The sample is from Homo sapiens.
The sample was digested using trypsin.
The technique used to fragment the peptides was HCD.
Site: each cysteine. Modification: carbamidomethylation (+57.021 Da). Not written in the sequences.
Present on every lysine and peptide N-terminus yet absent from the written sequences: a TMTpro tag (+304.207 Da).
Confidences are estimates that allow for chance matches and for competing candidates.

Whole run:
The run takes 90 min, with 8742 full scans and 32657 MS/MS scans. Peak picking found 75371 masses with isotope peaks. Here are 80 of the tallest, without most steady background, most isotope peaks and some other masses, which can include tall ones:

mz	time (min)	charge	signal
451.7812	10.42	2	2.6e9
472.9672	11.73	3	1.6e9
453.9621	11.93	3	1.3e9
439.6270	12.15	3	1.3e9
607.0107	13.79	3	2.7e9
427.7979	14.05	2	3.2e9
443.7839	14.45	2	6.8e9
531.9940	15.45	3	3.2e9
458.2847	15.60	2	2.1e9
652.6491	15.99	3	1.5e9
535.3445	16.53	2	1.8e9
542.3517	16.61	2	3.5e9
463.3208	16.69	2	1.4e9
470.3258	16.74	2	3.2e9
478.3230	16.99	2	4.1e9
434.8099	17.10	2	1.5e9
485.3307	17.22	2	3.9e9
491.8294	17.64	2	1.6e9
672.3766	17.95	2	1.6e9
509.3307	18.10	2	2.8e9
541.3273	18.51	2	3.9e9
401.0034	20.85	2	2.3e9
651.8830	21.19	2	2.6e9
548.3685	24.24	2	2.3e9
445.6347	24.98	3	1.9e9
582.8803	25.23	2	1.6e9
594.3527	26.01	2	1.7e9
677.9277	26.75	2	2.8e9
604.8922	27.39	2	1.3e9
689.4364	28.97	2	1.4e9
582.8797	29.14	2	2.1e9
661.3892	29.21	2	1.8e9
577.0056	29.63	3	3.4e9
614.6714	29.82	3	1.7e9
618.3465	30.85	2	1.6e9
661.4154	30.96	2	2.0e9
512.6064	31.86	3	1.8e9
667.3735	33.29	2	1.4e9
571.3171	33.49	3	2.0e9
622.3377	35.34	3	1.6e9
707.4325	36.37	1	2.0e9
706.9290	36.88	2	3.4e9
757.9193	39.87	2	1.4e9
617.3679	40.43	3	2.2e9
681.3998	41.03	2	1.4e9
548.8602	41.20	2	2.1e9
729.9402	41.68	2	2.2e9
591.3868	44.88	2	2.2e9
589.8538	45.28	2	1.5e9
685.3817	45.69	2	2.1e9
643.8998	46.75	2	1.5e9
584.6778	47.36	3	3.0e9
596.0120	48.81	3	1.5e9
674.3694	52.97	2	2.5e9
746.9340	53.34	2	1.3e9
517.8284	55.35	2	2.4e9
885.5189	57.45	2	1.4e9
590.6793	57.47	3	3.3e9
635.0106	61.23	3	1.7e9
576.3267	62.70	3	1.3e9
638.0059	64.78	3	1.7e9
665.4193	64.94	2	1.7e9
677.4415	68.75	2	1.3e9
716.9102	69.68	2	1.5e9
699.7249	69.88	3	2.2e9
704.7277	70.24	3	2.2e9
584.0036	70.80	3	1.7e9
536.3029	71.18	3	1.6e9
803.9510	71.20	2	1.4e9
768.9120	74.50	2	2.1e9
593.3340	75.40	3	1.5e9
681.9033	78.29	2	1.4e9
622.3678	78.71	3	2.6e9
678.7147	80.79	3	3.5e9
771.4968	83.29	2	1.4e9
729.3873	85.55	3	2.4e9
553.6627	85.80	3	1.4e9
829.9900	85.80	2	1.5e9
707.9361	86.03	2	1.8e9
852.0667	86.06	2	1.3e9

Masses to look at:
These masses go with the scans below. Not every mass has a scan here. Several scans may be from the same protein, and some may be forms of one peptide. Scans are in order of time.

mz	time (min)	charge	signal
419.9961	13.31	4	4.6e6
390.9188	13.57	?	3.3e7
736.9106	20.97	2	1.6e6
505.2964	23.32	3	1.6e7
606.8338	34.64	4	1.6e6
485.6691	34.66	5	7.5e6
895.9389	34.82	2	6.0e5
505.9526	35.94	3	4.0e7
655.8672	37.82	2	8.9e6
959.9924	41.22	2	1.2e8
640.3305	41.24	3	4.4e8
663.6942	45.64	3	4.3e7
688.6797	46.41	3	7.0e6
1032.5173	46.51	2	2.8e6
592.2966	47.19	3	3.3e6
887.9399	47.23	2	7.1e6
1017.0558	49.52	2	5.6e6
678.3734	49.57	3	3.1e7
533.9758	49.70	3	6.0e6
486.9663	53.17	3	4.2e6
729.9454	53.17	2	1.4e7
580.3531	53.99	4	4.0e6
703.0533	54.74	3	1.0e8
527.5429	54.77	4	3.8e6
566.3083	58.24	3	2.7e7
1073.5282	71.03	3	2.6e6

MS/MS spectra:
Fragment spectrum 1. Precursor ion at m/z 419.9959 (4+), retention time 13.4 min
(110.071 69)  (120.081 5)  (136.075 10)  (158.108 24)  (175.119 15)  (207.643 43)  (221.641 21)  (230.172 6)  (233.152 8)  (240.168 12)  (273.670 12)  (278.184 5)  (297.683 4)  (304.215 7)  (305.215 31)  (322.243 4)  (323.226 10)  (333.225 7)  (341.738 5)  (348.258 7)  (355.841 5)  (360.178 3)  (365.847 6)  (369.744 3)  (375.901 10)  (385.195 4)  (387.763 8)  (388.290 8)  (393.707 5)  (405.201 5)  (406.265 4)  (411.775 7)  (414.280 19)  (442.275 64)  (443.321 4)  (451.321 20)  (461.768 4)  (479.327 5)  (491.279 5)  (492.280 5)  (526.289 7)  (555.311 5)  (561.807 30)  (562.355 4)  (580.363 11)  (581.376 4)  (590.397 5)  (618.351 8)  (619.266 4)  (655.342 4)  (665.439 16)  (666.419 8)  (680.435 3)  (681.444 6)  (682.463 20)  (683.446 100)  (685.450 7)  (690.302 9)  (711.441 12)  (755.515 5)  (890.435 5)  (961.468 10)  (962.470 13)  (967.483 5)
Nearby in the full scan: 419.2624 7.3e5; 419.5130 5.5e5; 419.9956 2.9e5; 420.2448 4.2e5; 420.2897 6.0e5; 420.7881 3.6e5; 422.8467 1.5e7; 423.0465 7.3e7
Peak assignments:
mz,ion
451.321,y1 +K
304.215,y2^2+ +R
461.768,y5^2+ +EAD
526.289,y6^2+ +E
561.807,y7^2+ +A
618.351,y8^2+ +I
442.275,b1 +H
221.641,b1^2+
278.184,b2^2+ +I
590.397,y2-NH3
414.280,a1
110.071,imm. H
305.215,cleaved tag
Peptide call: HIAEEADRK (confidence 0.99)
Source protein: Tropomyosin alpha-4 chain (TPM4, P67936) (or a close relative)

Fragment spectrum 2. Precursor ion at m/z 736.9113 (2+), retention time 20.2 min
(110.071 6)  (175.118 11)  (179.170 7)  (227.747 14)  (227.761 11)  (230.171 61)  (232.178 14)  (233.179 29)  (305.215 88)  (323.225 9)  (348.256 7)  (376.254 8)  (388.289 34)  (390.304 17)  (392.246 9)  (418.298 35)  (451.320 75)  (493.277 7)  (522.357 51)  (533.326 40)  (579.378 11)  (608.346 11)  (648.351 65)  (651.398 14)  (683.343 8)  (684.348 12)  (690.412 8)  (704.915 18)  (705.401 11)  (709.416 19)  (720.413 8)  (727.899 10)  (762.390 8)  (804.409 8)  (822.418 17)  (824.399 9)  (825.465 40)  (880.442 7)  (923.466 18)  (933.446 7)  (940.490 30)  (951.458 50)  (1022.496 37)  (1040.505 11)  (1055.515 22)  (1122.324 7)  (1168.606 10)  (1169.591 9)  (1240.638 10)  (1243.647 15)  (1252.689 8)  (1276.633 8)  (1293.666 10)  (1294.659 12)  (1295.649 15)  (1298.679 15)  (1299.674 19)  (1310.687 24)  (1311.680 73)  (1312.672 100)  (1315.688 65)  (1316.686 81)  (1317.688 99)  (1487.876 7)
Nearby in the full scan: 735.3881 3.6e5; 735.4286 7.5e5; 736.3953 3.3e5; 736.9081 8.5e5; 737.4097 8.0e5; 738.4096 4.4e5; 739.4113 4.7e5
Peak assignments:
mz,ion
451.320,y1 +K
522.357,y2 +A
651.398,y3 +E
825.465,y5 +SS
940.490,y6 +D
1055.515,y7 +D
418.298,b1 +L
533.326,b2 +D
648.351,b3 +D
822.418,b5 +SS
951.458,b6 +E
1022.496,b7 +A
923.466,y6-NH3
804.409,b5-H2O
933.446,b6-H2O
390.304,a1
727.899,parent-H2O^2+
305.215,cleaved tag
Peptide call: LDDSSEAK (confidence 0.99)
Source protein: DNA excision repair protein ERCC-6-like (ERCC6L, Q2NKX8)

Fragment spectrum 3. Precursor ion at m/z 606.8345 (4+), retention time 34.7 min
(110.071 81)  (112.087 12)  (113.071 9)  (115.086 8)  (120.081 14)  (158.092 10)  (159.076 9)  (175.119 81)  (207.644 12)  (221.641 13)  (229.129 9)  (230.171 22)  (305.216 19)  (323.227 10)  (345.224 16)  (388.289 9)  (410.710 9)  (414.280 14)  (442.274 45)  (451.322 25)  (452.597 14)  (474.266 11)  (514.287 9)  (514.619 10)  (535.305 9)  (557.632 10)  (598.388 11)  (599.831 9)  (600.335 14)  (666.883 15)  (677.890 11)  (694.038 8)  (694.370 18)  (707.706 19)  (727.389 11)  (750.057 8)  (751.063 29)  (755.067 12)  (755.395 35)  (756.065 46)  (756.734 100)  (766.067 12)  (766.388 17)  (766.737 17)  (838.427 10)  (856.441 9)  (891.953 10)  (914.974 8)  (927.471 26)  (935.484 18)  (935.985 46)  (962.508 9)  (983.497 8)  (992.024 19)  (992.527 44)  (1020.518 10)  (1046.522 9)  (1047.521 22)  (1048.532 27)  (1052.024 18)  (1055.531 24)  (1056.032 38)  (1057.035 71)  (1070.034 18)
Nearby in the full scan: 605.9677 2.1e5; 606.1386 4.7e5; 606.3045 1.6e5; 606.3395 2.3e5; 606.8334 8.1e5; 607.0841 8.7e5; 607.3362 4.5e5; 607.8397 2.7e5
Against scan 1, the neutral mass is about 747.35 Da heavier. The peaks in common include that scan's b1 and b1^2+. Moved by the same mass, divided by the ion's charge: scan 1's y2^2+ to 677.890 (y8^2+ here), y7^2+ to 935.484 (y13^2+ here), y8^2+ to 992.024 (y14^2+ here).
Peak assignments:
mz,ion
175.119,y1 +R
345.224,y3 +VA
474.266,y4 +E
677.890,y8^2+
514.287,y10^3+ +AD
935.484,y13^2+ +AEE
992.024,y14^2+ +I
442.274,b1 +H
221.641,b1^2+
694.038,b12^3+
158.092,y1-NH3
229.129,y2-NH3
414.280,a1
110.071,imm. H
112.087,imm. R-NH3
305.216,cleaved tag
514.619,y10^3+ isotope
694.370,b12^3+ isotope
992.527,y14^2+ isotope
Peptide call: HIAEEADRKYEEVAR (confidence 0.99)
Source protein: Tropomyosin alpha-4 chain (TPM4, P67936) (or a close relative)

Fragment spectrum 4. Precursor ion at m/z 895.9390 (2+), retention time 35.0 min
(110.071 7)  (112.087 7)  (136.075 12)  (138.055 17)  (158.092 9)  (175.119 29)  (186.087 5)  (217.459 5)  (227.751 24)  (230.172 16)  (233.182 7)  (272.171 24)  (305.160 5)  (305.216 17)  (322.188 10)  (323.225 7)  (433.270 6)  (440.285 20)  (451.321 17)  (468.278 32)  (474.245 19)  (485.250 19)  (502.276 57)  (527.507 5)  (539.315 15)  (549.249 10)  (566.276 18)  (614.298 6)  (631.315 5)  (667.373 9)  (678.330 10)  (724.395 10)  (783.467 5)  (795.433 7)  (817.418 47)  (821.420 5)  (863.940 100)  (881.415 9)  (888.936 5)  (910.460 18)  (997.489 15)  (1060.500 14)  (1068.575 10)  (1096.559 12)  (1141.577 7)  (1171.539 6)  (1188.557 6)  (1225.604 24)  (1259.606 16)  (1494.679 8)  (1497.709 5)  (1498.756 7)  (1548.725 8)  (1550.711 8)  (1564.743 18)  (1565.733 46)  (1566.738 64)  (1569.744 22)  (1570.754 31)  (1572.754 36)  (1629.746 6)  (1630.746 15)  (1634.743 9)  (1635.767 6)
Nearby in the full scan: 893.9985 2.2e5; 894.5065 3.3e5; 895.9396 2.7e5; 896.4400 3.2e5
Peak assignments:
mz,ion
175.119,y1 +R
322.188,y2 +F
566.276,y4 +PM[+15.9949]
881.415,y7 +SVE
468.278,b1 +Y
539.315,b2 +A
667.373,b3 +Q
724.395,b4 +G
795.433,b5 +A
910.460,b6 +D
997.489,b7 +S
1096.559,b8 +V
1225.604,b9 +E
158.092,y1-NH3
305.160,y2-NH3
502.276,y4-CH4SO
549.249,y4-NH3
631.315,y5-CH4SO
817.418,y7-CH4SO
1060.500,y10-CH4SO
1188.557,y11-CH4SO
1259.606,y12-CH4SO
440.285,a1
863.940,parent-CH4SO^2+
112.087,imm. R-NH3
136.075,imm. Y
305.216,cleaved tag
Peptide call: YAQGADSVEPM[+15.9949]FR (confidence 0.99)
Source protein: Protein argonaute-2 (AGO2, Q9UKV8) (or a close relative)

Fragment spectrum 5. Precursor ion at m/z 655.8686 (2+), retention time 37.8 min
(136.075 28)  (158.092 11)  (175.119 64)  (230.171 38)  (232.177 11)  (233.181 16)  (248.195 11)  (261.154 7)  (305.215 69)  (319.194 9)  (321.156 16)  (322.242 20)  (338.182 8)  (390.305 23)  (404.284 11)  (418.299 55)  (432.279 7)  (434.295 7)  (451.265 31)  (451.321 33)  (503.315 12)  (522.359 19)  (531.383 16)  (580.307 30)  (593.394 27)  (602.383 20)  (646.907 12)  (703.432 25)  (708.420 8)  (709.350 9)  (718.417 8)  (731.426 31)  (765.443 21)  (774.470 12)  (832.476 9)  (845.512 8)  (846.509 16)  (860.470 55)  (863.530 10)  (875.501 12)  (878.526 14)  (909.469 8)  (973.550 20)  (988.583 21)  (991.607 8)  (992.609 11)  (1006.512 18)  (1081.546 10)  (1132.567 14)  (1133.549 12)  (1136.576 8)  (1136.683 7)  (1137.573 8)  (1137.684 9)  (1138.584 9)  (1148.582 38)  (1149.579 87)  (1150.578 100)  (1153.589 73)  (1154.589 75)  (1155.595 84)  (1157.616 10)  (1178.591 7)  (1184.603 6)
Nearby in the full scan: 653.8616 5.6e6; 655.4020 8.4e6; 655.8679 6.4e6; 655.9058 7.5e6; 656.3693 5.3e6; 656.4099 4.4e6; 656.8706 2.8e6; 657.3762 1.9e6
Peak assignments:
mz,ion
175.119,y1 +R
338.182,y2 +Y
451.265,y3 +L
580.307,y4 +E
709.350,y5 +E
909.469,y7 +TV
503.315,b2 +PT
602.383,b3 +V
731.426,b4 +E
860.470,b5 +E
973.550,b6 +L
158.092,y1-NH3
321.156,y2-NH3
703.432,a4
832.476,a5
136.075,imm. Y
305.215,cleaved tag
Peptide call: PTVEELYR (confidence 0.99)
Source protein: Apoptosis inhibitor 5 (API5, Q9BZZ5)

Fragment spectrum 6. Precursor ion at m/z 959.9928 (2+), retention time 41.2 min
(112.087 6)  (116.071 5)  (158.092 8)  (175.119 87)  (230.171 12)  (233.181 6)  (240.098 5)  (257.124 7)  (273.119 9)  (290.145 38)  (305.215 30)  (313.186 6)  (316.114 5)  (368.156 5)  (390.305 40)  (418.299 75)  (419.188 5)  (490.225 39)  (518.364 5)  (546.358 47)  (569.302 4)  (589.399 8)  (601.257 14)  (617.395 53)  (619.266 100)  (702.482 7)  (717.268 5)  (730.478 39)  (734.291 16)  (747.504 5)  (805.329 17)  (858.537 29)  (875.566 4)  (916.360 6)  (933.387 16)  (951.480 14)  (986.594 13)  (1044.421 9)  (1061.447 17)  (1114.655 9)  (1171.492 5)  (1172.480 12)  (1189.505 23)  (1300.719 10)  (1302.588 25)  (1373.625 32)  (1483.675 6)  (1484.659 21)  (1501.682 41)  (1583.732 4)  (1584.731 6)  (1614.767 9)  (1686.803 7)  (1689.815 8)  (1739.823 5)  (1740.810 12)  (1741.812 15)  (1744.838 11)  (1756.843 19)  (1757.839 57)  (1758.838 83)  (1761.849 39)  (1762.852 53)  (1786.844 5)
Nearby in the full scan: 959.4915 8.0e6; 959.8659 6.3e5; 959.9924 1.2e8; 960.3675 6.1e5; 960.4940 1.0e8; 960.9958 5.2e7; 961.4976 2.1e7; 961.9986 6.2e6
Peak assignments:
mz,ion
175.119,y1 +R
290.145,y2 +D
419.188,y3 +E
490.225,y4 +A
619.266,y5 +E
734.291,y6 +D
805.329,y7 +A
933.387,y8 +Q
1061.447,y9 +Q
1189.505,y10 +Q
1302.588,y11 +L
1373.625,y12 +A
1501.682,y13 +Q
418.299,b1 +I
546.358,b2 +Q
617.395,b3 +A
730.478,b4 +L
858.537,b5 +Q
986.594,b6 +Q
1114.655,b7 +Q
1300.719,b9 +AD
158.092,y1-NH3
273.119,y2-NH3
601.257,y5-H2O
717.268,y6-NH3
916.360,y8-NH3
1044.421,y9-NH3
1171.492,y10-H2O
1172.480,y10-NH3
1483.675,y13-H2O
1484.659,y13-NH3
390.305,a1
518.364,a2
589.399,a3
702.482,a4
951.480,parent-NH3^2+
257.124,QQ internal
313.186,QAL internal
316.114,ADE internal
112.087,imm. R-NH3
305.215,cleaved tag
Peptide call: IQALQQQADEAEDR (confidence 0.99)
Source protein: Tropomyosin alpha-4 chain (TPM4, P67936)

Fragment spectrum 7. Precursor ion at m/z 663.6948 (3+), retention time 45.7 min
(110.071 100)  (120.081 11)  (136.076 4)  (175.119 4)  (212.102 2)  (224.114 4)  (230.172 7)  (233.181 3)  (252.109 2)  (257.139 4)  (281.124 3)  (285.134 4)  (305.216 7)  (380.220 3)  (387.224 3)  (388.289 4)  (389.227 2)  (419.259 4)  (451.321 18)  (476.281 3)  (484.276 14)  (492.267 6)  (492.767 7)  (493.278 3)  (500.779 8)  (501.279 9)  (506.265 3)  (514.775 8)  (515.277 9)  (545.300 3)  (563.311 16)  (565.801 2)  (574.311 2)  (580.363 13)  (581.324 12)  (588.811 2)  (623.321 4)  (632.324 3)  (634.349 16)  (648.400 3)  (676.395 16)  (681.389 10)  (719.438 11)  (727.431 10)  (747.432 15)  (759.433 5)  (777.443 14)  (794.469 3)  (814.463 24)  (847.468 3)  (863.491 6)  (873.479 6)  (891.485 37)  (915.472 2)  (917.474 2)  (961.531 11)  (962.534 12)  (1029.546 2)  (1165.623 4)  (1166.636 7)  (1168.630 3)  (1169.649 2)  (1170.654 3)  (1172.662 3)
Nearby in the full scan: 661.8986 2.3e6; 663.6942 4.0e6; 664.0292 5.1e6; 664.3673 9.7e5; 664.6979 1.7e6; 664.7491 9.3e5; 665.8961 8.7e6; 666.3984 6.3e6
Peak assignments:
mz,ion
451.321,y1 +K
580.363,y2 +E
727.431,y3 +F
814.463,y4 +S
961.531,y5 +F
419.259,b1 +N
476.281,b2 +G
563.311,b3 +S
676.395,b4 +L
777.443,b5 +T
891.485,b6 +N
514.775,b7^2+ +H
545.300,b3-H2O
759.433,b5-H2O
873.479,b6-H2O
506.265,b7-NH3^2+
648.400,a4
863.491,a6
224.114,NH-CO internal
252.109,NH internal
257.139,HF-CO internal
285.134,HF internal
110.071,imm. H
120.081,imm. F
305.216,cleaved tag
515.277,b7^2+ isotope
962.534,y5 isotope
Peptide call: NGSLTNHFSFEK (confidence 0.99)
Source protein: Trifunctional purine biosynthetic protein adenosine-3 (GART, P22102)

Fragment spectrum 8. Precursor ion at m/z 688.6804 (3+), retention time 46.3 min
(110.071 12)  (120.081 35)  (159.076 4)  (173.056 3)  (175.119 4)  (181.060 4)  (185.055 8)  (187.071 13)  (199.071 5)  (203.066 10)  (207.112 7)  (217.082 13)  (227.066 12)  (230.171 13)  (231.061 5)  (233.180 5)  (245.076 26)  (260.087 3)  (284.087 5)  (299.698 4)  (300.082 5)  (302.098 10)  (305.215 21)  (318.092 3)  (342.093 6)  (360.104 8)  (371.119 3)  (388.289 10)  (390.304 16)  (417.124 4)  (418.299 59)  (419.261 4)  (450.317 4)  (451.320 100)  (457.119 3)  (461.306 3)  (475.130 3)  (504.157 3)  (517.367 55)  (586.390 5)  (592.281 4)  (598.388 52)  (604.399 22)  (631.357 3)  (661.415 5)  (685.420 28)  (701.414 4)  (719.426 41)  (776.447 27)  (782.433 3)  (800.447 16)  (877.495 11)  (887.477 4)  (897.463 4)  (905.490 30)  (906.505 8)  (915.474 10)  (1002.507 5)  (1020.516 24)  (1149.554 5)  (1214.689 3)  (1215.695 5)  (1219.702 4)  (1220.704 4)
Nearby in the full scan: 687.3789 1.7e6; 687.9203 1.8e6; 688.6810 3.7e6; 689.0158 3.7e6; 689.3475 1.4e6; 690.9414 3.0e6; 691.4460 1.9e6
Peak assignments:
mz,ion
451.320,y1 +K
598.388,y2 +F
299.698,y2^2+
685.420,y3 +S
800.447,y4 +D
915.474,y5 +D
418.299,b1 +I
517.367,b2 +V
604.399,b3 +S
719.426,b4 +D
776.447,b5 +G
905.490,b6 +E
1020.516,b7 +D
1149.554,b8 +E
782.433,y4-H2O
897.463,y5-H2O
586.390,b3-H2O
701.414,b4-H2O
887.477,b6-H2O
1002.507,b7-H2O
390.304,a1
877.495,a6
159.076,GE-CO internal
173.056,DG internal
185.055,SD-H2O internal
187.071,GE internal
203.066,SD internal
217.082,ED-CO internal
227.066,ED-H2O internal
231.061,DD internal
245.076,ED internal
260.087,SDG internal
284.087,DGE-H2O internal
300.082,DDS-H2O internal
302.098,DGE internal
318.092,DDS internal
342.093,DED-H2O internal
360.104,DED internal
417.124,DGED internal
475.130,DEDD internal
120.081,imm. F
305.215,cleaved tag
Peptide call: IVSDGEDEDDSFK (confidence 0.99)
Source protein: DNA excision repair protein ERCC-6-like (ERCC6L, Q2NKX8)

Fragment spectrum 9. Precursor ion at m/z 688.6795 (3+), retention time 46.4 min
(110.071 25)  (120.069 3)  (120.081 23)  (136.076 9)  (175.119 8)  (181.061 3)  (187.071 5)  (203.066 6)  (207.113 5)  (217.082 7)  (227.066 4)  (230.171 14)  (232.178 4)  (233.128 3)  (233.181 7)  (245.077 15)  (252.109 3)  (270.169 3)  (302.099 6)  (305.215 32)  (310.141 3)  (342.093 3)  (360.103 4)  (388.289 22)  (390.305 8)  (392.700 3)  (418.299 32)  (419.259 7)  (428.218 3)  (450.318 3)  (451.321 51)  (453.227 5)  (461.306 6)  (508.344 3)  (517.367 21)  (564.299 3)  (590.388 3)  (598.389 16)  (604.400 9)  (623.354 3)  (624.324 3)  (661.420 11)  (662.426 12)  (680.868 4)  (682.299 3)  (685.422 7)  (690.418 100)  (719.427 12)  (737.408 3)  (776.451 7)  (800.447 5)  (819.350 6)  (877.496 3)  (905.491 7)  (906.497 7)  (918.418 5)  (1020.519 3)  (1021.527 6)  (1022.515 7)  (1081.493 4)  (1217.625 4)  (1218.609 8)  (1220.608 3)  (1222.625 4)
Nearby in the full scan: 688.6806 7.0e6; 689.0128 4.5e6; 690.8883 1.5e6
The same precursor as scan 8 and at about the same time. Shared peaks include that scan's b4, b5, b6, b7, y1, y2, y3 and y4.
Peak assignments:
mz,ion
451.321,y1 +K
598.389,y2 +F
685.422,y3 +S
800.447,y4 +D
418.299,b1 +I
517.367,b2 +V
604.400,b3 +S
719.427,b4 +D
776.451,b5 +G
905.491,b6 +E
1020.519,b7 +D
390.305,a1
877.496,a6
302.099,DGE internal
342.093,DED-H2O internal
360.103,DED internal
120.081,imm. F
305.215,cleaved tag
906.497,b6 isotope
Peptide call: IVSDGEDEDDSFK (confidence 0.99)
Source protein: DNA excision repair protein ERCC-6-like (ERCC6L, Q2NKX8)

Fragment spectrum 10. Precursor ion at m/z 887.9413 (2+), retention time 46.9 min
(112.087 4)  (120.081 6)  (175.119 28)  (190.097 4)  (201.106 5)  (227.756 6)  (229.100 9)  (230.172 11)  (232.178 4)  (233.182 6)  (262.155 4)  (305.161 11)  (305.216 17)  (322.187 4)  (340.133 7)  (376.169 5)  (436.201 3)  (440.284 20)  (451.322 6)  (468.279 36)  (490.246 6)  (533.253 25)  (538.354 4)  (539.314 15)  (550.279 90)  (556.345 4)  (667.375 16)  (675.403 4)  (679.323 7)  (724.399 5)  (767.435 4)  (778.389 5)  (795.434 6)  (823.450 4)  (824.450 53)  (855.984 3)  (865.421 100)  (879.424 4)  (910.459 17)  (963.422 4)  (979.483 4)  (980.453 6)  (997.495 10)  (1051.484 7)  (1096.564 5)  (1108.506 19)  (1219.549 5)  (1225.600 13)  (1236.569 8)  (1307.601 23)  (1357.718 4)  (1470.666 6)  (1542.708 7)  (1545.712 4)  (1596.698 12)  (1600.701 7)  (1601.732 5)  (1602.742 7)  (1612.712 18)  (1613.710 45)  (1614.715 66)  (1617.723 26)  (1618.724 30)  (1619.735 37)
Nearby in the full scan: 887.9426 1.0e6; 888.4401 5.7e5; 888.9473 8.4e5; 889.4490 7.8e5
Compared with scan 4, the neutral mass is about 16.00 Da lighter. Shared peaks include that scan's b4, b5, b6, b7, b8, b9, y1 and y2. Shifted by that mass: that scan's y4 to 550.279, y7 to 865.421.
Peak assignments:
mz,ion
175.119,y1 +R
322.187,y2 +F
550.279,y4 +PM
679.323,y5 +E
778.389,y6 +V
865.421,y7 +S
980.453,y8 +D
1051.484,y9 +A
1108.506,y10 +G
1236.569,y11 +Q
1307.601,y12 +A
468.279,b1 +Y
539.314,b2 +A
667.375,b3 +Q
724.399,b4 +G
795.434,b5 +A
910.459,b6 +D
997.495,b7 +S
1096.564,b8 +V
1225.600,b9 +E
305.161,y2-NH3
436.201,y3-NH3
533.253,y4-NH3
963.422,y8-NH3
1219.549,y11-NH3
979.483,b7-H2O
440.284,a1
767.435,a5
879.424,parent-NH3^2+
201.106,PM-CO internal
229.100,PM internal
376.169,PMF internal
112.087,imm. R-NH3
120.081,imm. F
305.216,cleaved tag
Peptide call: YAQGADSVEPMFR (confidence 0.99)
Source protein: Protein argonaute-2 (AGO2, Q9UKV8) (or a close relative)

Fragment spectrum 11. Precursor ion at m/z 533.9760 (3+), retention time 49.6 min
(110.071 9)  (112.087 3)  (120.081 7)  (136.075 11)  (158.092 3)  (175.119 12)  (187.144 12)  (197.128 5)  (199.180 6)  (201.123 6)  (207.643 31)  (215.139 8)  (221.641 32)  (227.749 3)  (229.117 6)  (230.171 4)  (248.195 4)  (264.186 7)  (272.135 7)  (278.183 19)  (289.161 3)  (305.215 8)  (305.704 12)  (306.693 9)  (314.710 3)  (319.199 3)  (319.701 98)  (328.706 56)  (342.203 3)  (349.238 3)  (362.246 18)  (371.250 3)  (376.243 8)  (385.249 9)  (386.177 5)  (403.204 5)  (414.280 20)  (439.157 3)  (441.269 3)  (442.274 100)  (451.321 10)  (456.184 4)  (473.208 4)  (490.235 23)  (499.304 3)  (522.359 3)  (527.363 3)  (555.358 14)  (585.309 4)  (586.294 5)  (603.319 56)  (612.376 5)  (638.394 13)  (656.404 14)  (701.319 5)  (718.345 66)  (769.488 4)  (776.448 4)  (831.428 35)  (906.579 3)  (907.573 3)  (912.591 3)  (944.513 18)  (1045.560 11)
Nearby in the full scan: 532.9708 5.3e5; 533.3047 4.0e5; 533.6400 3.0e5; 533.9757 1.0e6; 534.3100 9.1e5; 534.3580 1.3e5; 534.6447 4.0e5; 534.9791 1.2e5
Peak assignments:
mz,ion
175.119,y1 +R
289.161,y2 +N
403.204,y3 +N
490.235,y4 +S
603.319,y5 +L
718.345,y6 +D
831.428,y7 +I
944.513,y8 +L
1045.560,y9 +T
442.274,b1 +H
221.641,b1^2+
555.358,b2 +L
278.183,b2^2+
656.404,b3 +T
328.706,b3^2+
769.488,b4 +L
385.249,b4^2+
499.304,b6^2+ +ID
158.092,y1-NH3
272.135,y2-NH3
386.177,y3-NH3
473.208,y4-NH3
585.309,y5-H2O
586.294,y5-NH3
701.319,y6-NH3
638.394,b3-H2O
319.701,b3-H2O^2+
376.243,b4-H2O^2+
414.280,a1
527.363,a2
187.144,LT-CO internal
197.128,LT-H2O internal
201.123,LS internal
215.139,LT internal
229.117,ID internal
342.203,LID internal
110.071,imm. H
112.087,imm. R-NH3
305.215,cleaved tag
Peptide call: HLTLIDLSNNR (confidence 0.99)
Source protein: Slit homolog 2 protein (SLIT2, O94813)

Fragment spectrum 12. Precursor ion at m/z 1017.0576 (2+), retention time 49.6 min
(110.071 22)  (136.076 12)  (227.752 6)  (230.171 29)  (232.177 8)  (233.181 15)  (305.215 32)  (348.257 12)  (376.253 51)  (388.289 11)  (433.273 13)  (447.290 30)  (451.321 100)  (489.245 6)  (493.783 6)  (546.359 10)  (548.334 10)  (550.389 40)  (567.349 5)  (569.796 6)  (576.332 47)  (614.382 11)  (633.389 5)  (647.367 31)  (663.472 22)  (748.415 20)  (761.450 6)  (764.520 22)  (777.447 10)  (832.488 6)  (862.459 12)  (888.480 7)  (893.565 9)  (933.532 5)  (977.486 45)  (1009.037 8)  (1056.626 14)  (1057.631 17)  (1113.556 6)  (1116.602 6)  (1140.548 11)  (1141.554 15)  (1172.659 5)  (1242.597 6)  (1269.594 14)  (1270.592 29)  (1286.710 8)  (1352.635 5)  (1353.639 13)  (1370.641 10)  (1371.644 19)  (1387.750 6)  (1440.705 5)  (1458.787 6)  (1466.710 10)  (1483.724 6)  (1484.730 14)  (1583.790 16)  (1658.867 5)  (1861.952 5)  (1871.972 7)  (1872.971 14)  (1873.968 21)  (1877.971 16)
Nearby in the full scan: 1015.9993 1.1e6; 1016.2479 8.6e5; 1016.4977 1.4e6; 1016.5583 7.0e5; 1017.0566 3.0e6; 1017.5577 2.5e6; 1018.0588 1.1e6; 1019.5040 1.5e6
Peak assignments:
mz,ion
451.321,y1 +K
550.389,y2 +V
663.472,y3 +L
764.520,y4 +T
893.565,y5 +E
1056.626,y6 +Y
376.253,b1 +A
447.290,b2 +A
576.332,b3 +E
647.367,b4 +A
748.415,b5 +T
862.459,b6 +N
977.486,b7 +D
1140.548,b8 +Y
1269.594,b9 +E
1370.641,b10 +T
1483.724,b11 +L
1352.635,b10-H2O
1466.710,b11-NH3
348.257,a1
548.334,a3
136.076,imm. Y
305.215,cleaved tag
1057.631,y6 isotope
1141.554,b8 isotope
Peptide call: AAEATNDYETLVK (confidence 0.99)
Source protein: DNA excision repair protein ERCC-6-like (ERCC6L, Q2NKX8)

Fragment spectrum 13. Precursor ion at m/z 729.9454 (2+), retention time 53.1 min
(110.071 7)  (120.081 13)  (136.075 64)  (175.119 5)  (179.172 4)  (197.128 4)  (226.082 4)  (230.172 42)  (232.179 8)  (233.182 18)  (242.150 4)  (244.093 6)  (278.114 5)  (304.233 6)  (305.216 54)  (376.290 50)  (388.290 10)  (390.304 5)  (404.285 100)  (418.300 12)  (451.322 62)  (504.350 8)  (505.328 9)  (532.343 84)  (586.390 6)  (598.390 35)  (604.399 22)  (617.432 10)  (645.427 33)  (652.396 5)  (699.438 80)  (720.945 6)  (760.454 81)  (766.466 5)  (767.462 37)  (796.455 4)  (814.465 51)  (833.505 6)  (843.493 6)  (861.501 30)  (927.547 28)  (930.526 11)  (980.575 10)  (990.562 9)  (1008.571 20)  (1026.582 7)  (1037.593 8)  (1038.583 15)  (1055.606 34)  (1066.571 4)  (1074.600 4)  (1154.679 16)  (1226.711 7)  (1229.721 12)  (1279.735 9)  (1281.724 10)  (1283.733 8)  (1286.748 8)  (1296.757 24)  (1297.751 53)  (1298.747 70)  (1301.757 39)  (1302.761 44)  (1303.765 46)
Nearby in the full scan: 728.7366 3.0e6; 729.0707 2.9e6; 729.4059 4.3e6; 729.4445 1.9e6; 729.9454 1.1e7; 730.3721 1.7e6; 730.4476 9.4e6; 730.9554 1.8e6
Peak assignments:
mz,ion
451.322,y1 +K
598.390,y2 +F
699.438,y3 +T
814.465,y4 +D
927.547,y5 +I
1055.606,y6 +Q
404.285,b1 +V
532.343,b2 +Q
645.427,b3 +I
760.454,b4 +D
861.501,b5 +T
1008.571,b6 +F
796.455,y4-H2O
1037.593,y6-H2O
1038.583,y6-NH3
843.493,b5-H2O
990.562,b6-H2O
376.290,a1
504.350,a2
617.432,a3
833.505,a5
980.575,a6
720.945,parent-H2O^2+
242.150,QI internal
120.081,imm. F
305.216,cleaved tag
Peptide call: VQIDTFK (confidence 0.99)
Source protein: Transcription factor CP2-like protein 1 (TFCP2L1, Q9NZI6) (or a close relative)

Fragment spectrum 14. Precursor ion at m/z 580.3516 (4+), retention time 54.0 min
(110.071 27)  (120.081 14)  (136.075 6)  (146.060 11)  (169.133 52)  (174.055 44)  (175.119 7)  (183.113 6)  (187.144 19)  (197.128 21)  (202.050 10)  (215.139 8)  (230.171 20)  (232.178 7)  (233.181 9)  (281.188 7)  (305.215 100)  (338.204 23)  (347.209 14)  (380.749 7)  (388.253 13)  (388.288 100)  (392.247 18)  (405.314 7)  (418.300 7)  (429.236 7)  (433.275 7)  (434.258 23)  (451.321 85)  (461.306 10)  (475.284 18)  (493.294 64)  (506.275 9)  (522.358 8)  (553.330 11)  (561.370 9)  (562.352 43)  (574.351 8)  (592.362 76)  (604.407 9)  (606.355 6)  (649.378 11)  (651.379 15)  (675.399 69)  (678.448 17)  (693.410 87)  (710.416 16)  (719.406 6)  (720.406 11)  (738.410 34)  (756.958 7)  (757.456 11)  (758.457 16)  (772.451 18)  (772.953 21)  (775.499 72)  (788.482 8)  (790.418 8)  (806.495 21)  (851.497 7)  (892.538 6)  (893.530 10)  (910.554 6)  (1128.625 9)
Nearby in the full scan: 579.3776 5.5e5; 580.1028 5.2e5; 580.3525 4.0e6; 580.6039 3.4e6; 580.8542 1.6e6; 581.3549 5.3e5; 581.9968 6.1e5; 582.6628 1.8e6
Peak assignments:
mz,ion
451.321,y1 +K
678.448,y3 +VQ
775.499,y4 +P
388.253,y4^2+
604.407,y5^2+ +K
756.958,y7^2+ +SW[+31.9898]
392.247,b1 +S
493.294,b2 +T
592.362,b3 +V
693.410,b4 +T
806.495,b5 +L
893.530,b6 +S
772.451,b8^2+ +W[+31.9898]K
561.370,y2-H2O
562.352,y2-NH3
475.284,b2-H2O
574.351,b3-H2O
675.399,b4-H2O
788.482,b5-H2O
169.133,PV-CO internal
187.144,TL-CO internal
197.128,PV internal
215.139,TL internal
651.379,W[+31.9898]K internal
738.410,SW[+31.9898]K internal
851.497,LSW[+31.9898]K internal
305.215,cleaved tag
757.456,y7^2+ isotope
772.953,b8^2+ isotope
Peptide call: STVTLSW[+31.9898]KPVQK (confidence 0.90)
Source protein: Apoptosis inhibitor 5 (API5, Q9BZZ5)

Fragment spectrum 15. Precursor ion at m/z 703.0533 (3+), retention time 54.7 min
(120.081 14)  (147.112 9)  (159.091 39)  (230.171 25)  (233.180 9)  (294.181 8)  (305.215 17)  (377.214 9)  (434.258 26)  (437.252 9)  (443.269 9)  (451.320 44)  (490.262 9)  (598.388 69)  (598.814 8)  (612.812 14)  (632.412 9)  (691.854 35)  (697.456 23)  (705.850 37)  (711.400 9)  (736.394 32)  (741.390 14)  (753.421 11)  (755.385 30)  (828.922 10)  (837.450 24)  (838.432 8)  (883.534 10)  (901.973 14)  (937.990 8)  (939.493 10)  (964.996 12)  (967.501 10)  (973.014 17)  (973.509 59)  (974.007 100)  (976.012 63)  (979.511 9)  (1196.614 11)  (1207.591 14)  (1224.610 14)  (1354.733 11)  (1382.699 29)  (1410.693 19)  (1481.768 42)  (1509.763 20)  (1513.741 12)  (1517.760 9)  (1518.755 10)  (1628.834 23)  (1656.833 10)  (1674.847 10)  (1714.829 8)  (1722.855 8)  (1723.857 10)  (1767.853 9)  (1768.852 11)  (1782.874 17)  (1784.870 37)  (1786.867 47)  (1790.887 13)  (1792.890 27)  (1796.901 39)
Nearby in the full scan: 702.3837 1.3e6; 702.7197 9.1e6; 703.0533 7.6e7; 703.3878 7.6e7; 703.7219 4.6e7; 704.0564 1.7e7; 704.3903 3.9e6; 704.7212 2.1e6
Peak assignments:
mz,ion
451.320,y1 +K
598.388,y2 +F
697.456,y3 +V
883.534,y4 +W
1354.733,y9
837.450,y11^2+ +YR
434.258,b1 +E
753.421,b3 +YR
377.214,b3^2+
979.511,b5 +PE
490.262,b5^2+
1224.610,b8 +TGS
612.812,b8^2+
1410.693,b9 +W
705.850,b9^2+
1509.763,b10 +V
755.385,b10^2+
1656.833,b11 +F
828.922,b11^2+
736.394,b3-NH3
1207.591,b8-NH3
1196.614,a8
1382.699,a9
1481.768,a10
1628.834,a11
120.081,imm. F
159.091,imm. W
305.215,cleaved tag
Peptide call: EYRPETGSWVFK (confidence 0.99)
Source protein: Nuclear pore complex protein Nup98-Nup96 (NUP98, P52948)

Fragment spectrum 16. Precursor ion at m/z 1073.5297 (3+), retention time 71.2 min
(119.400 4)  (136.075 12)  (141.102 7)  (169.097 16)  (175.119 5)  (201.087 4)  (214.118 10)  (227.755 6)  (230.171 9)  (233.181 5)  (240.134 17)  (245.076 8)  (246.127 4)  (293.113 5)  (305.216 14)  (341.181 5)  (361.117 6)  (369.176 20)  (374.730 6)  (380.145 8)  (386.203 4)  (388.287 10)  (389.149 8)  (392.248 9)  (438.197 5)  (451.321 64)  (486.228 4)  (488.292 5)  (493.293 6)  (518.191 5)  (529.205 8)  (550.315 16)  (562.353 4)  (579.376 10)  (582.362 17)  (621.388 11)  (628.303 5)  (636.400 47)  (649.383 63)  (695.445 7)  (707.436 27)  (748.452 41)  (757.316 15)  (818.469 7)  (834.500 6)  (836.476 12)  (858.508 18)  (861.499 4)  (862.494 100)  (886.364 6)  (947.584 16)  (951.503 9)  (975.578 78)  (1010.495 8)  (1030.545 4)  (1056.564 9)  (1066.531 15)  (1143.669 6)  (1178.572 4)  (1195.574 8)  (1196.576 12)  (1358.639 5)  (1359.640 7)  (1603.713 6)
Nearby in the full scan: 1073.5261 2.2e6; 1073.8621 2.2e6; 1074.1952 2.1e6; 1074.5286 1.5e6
Peak assignments:
mz,ion
451.321,y1 +K
579.376,y2 +Q
636.400,y3 +G
707.436,y4 +A
836.476,y5 +E
951.503,y6 +D
1066.531,y7 +D
1195.574,y8 +E
1358.639,y9 +Y
392.248,b1 +S
493.293,b2 +T
550.315,b3 +G
649.383,b4 +V
748.452,b5 +V
862.494,b6 +N
975.578,b7 +I
1143.669,b9 +PA
562.353,y2-NH3
818.469,y5-H2O
621.388,a4
834.500,a6
947.584,a7
141.102,PA-CO internal
169.097,PA internal
201.087,AE internal
214.118,VN internal
240.134,PAA internal
245.076,DE internal
293.113,EY internal
361.117,AEC internal
369.176,PAAE internal
389.149,CLD internal
518.191,ECLD internal
529.205,PAAEC internal
136.075,imm. Y
305.216,cleaved tag
1359.640,y9 isotope
Peptide call: STGVVNIPAAECLDEYEDDEAGQK (confidence 0.99)
Source protein: PRKC apoptosis WT1 regulator protein (PAWR, Q96IZ0)

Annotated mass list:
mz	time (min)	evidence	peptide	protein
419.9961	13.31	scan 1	HIAEEADRK	TPM4 (or a close relative)
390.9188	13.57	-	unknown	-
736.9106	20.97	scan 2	LDDSSEAK	ERCC6L
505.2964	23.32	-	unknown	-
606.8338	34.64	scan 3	HIAEEADRKYEEVAR	TPM4 (or a close relative)
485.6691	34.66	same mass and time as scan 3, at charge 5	HIAEEADRKYEEVAR	TPM4 (or a close relative)
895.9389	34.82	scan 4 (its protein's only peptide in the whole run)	YAQGADSVEPM[+15.9949]FR	AGO2 (or a close relative) (rests on one peptide)
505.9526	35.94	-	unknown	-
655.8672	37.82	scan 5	PTVEELYR	API5
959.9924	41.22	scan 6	IQALQQQADEAEDR	TPM4
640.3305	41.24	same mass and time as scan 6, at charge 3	IQALQQQADEAEDR	TPM4
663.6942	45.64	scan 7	NGSLTNHFSFEK	GART
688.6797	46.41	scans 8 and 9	IVSDGEDEDDSFK	ERCC6L
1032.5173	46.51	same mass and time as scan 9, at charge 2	IVSDGEDEDDSFK	ERCC6L
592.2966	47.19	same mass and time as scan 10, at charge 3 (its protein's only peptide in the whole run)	YAQGADSVEPMFR	AGO2 (or a close relative) (rests on one peptide)
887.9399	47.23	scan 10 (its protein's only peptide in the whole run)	YAQGADSVEPMFR	AGO2 (or a close relative) (rests on one peptide)
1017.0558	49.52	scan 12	AAEATNDYETLVK	ERCC6L
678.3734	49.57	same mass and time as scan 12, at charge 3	AAEATNDYETLVK	ERCC6L
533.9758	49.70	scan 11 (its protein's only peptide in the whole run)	HLTLIDLSNNR	SLIT2 (rests on one peptide)
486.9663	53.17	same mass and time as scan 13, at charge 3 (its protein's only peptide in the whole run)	VQIDTFK	TFCP2L1 (or a close relative) (rests on one peptide)
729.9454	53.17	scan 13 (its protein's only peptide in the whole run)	VQIDTFK	TFCP2L1 (or a close relative) (rests on one peptide)
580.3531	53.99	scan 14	STVTLSW[+31.9898]KPVQK	API5
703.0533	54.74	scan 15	EYRPETGSWVFK	NUP98
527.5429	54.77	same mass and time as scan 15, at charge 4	EYRPETGSWVFK	NUP98
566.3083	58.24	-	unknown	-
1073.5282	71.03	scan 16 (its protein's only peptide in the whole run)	STGVVNIPAAECLDEYEDDEAGQK	PAWR (rests on one peptide)

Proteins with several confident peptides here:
- Scans 1, 3 and 6: 3 peptides of Tropomyosin alpha-4 chain (TPM4, P67936). These scans cover residues 14-27 and 117-131 of its 248 residues. 2 of the peptides could also come from a close relative.
- Scans 2, 8, 9 and 12: 3 peptides of DNA excision repair protein ERCC-6-like (ERCC6L, Q2NKX8). These scans cover residues 1026-1038, 1114-1121 and 1193-1205 of its 1250 residues.
- Scans 5 and 14: 2 peptides of Apoptosis inhibitor 5 (API5, Q9BZZ5). These scans cover residues 2-9 and 437-448 of its 524 residues.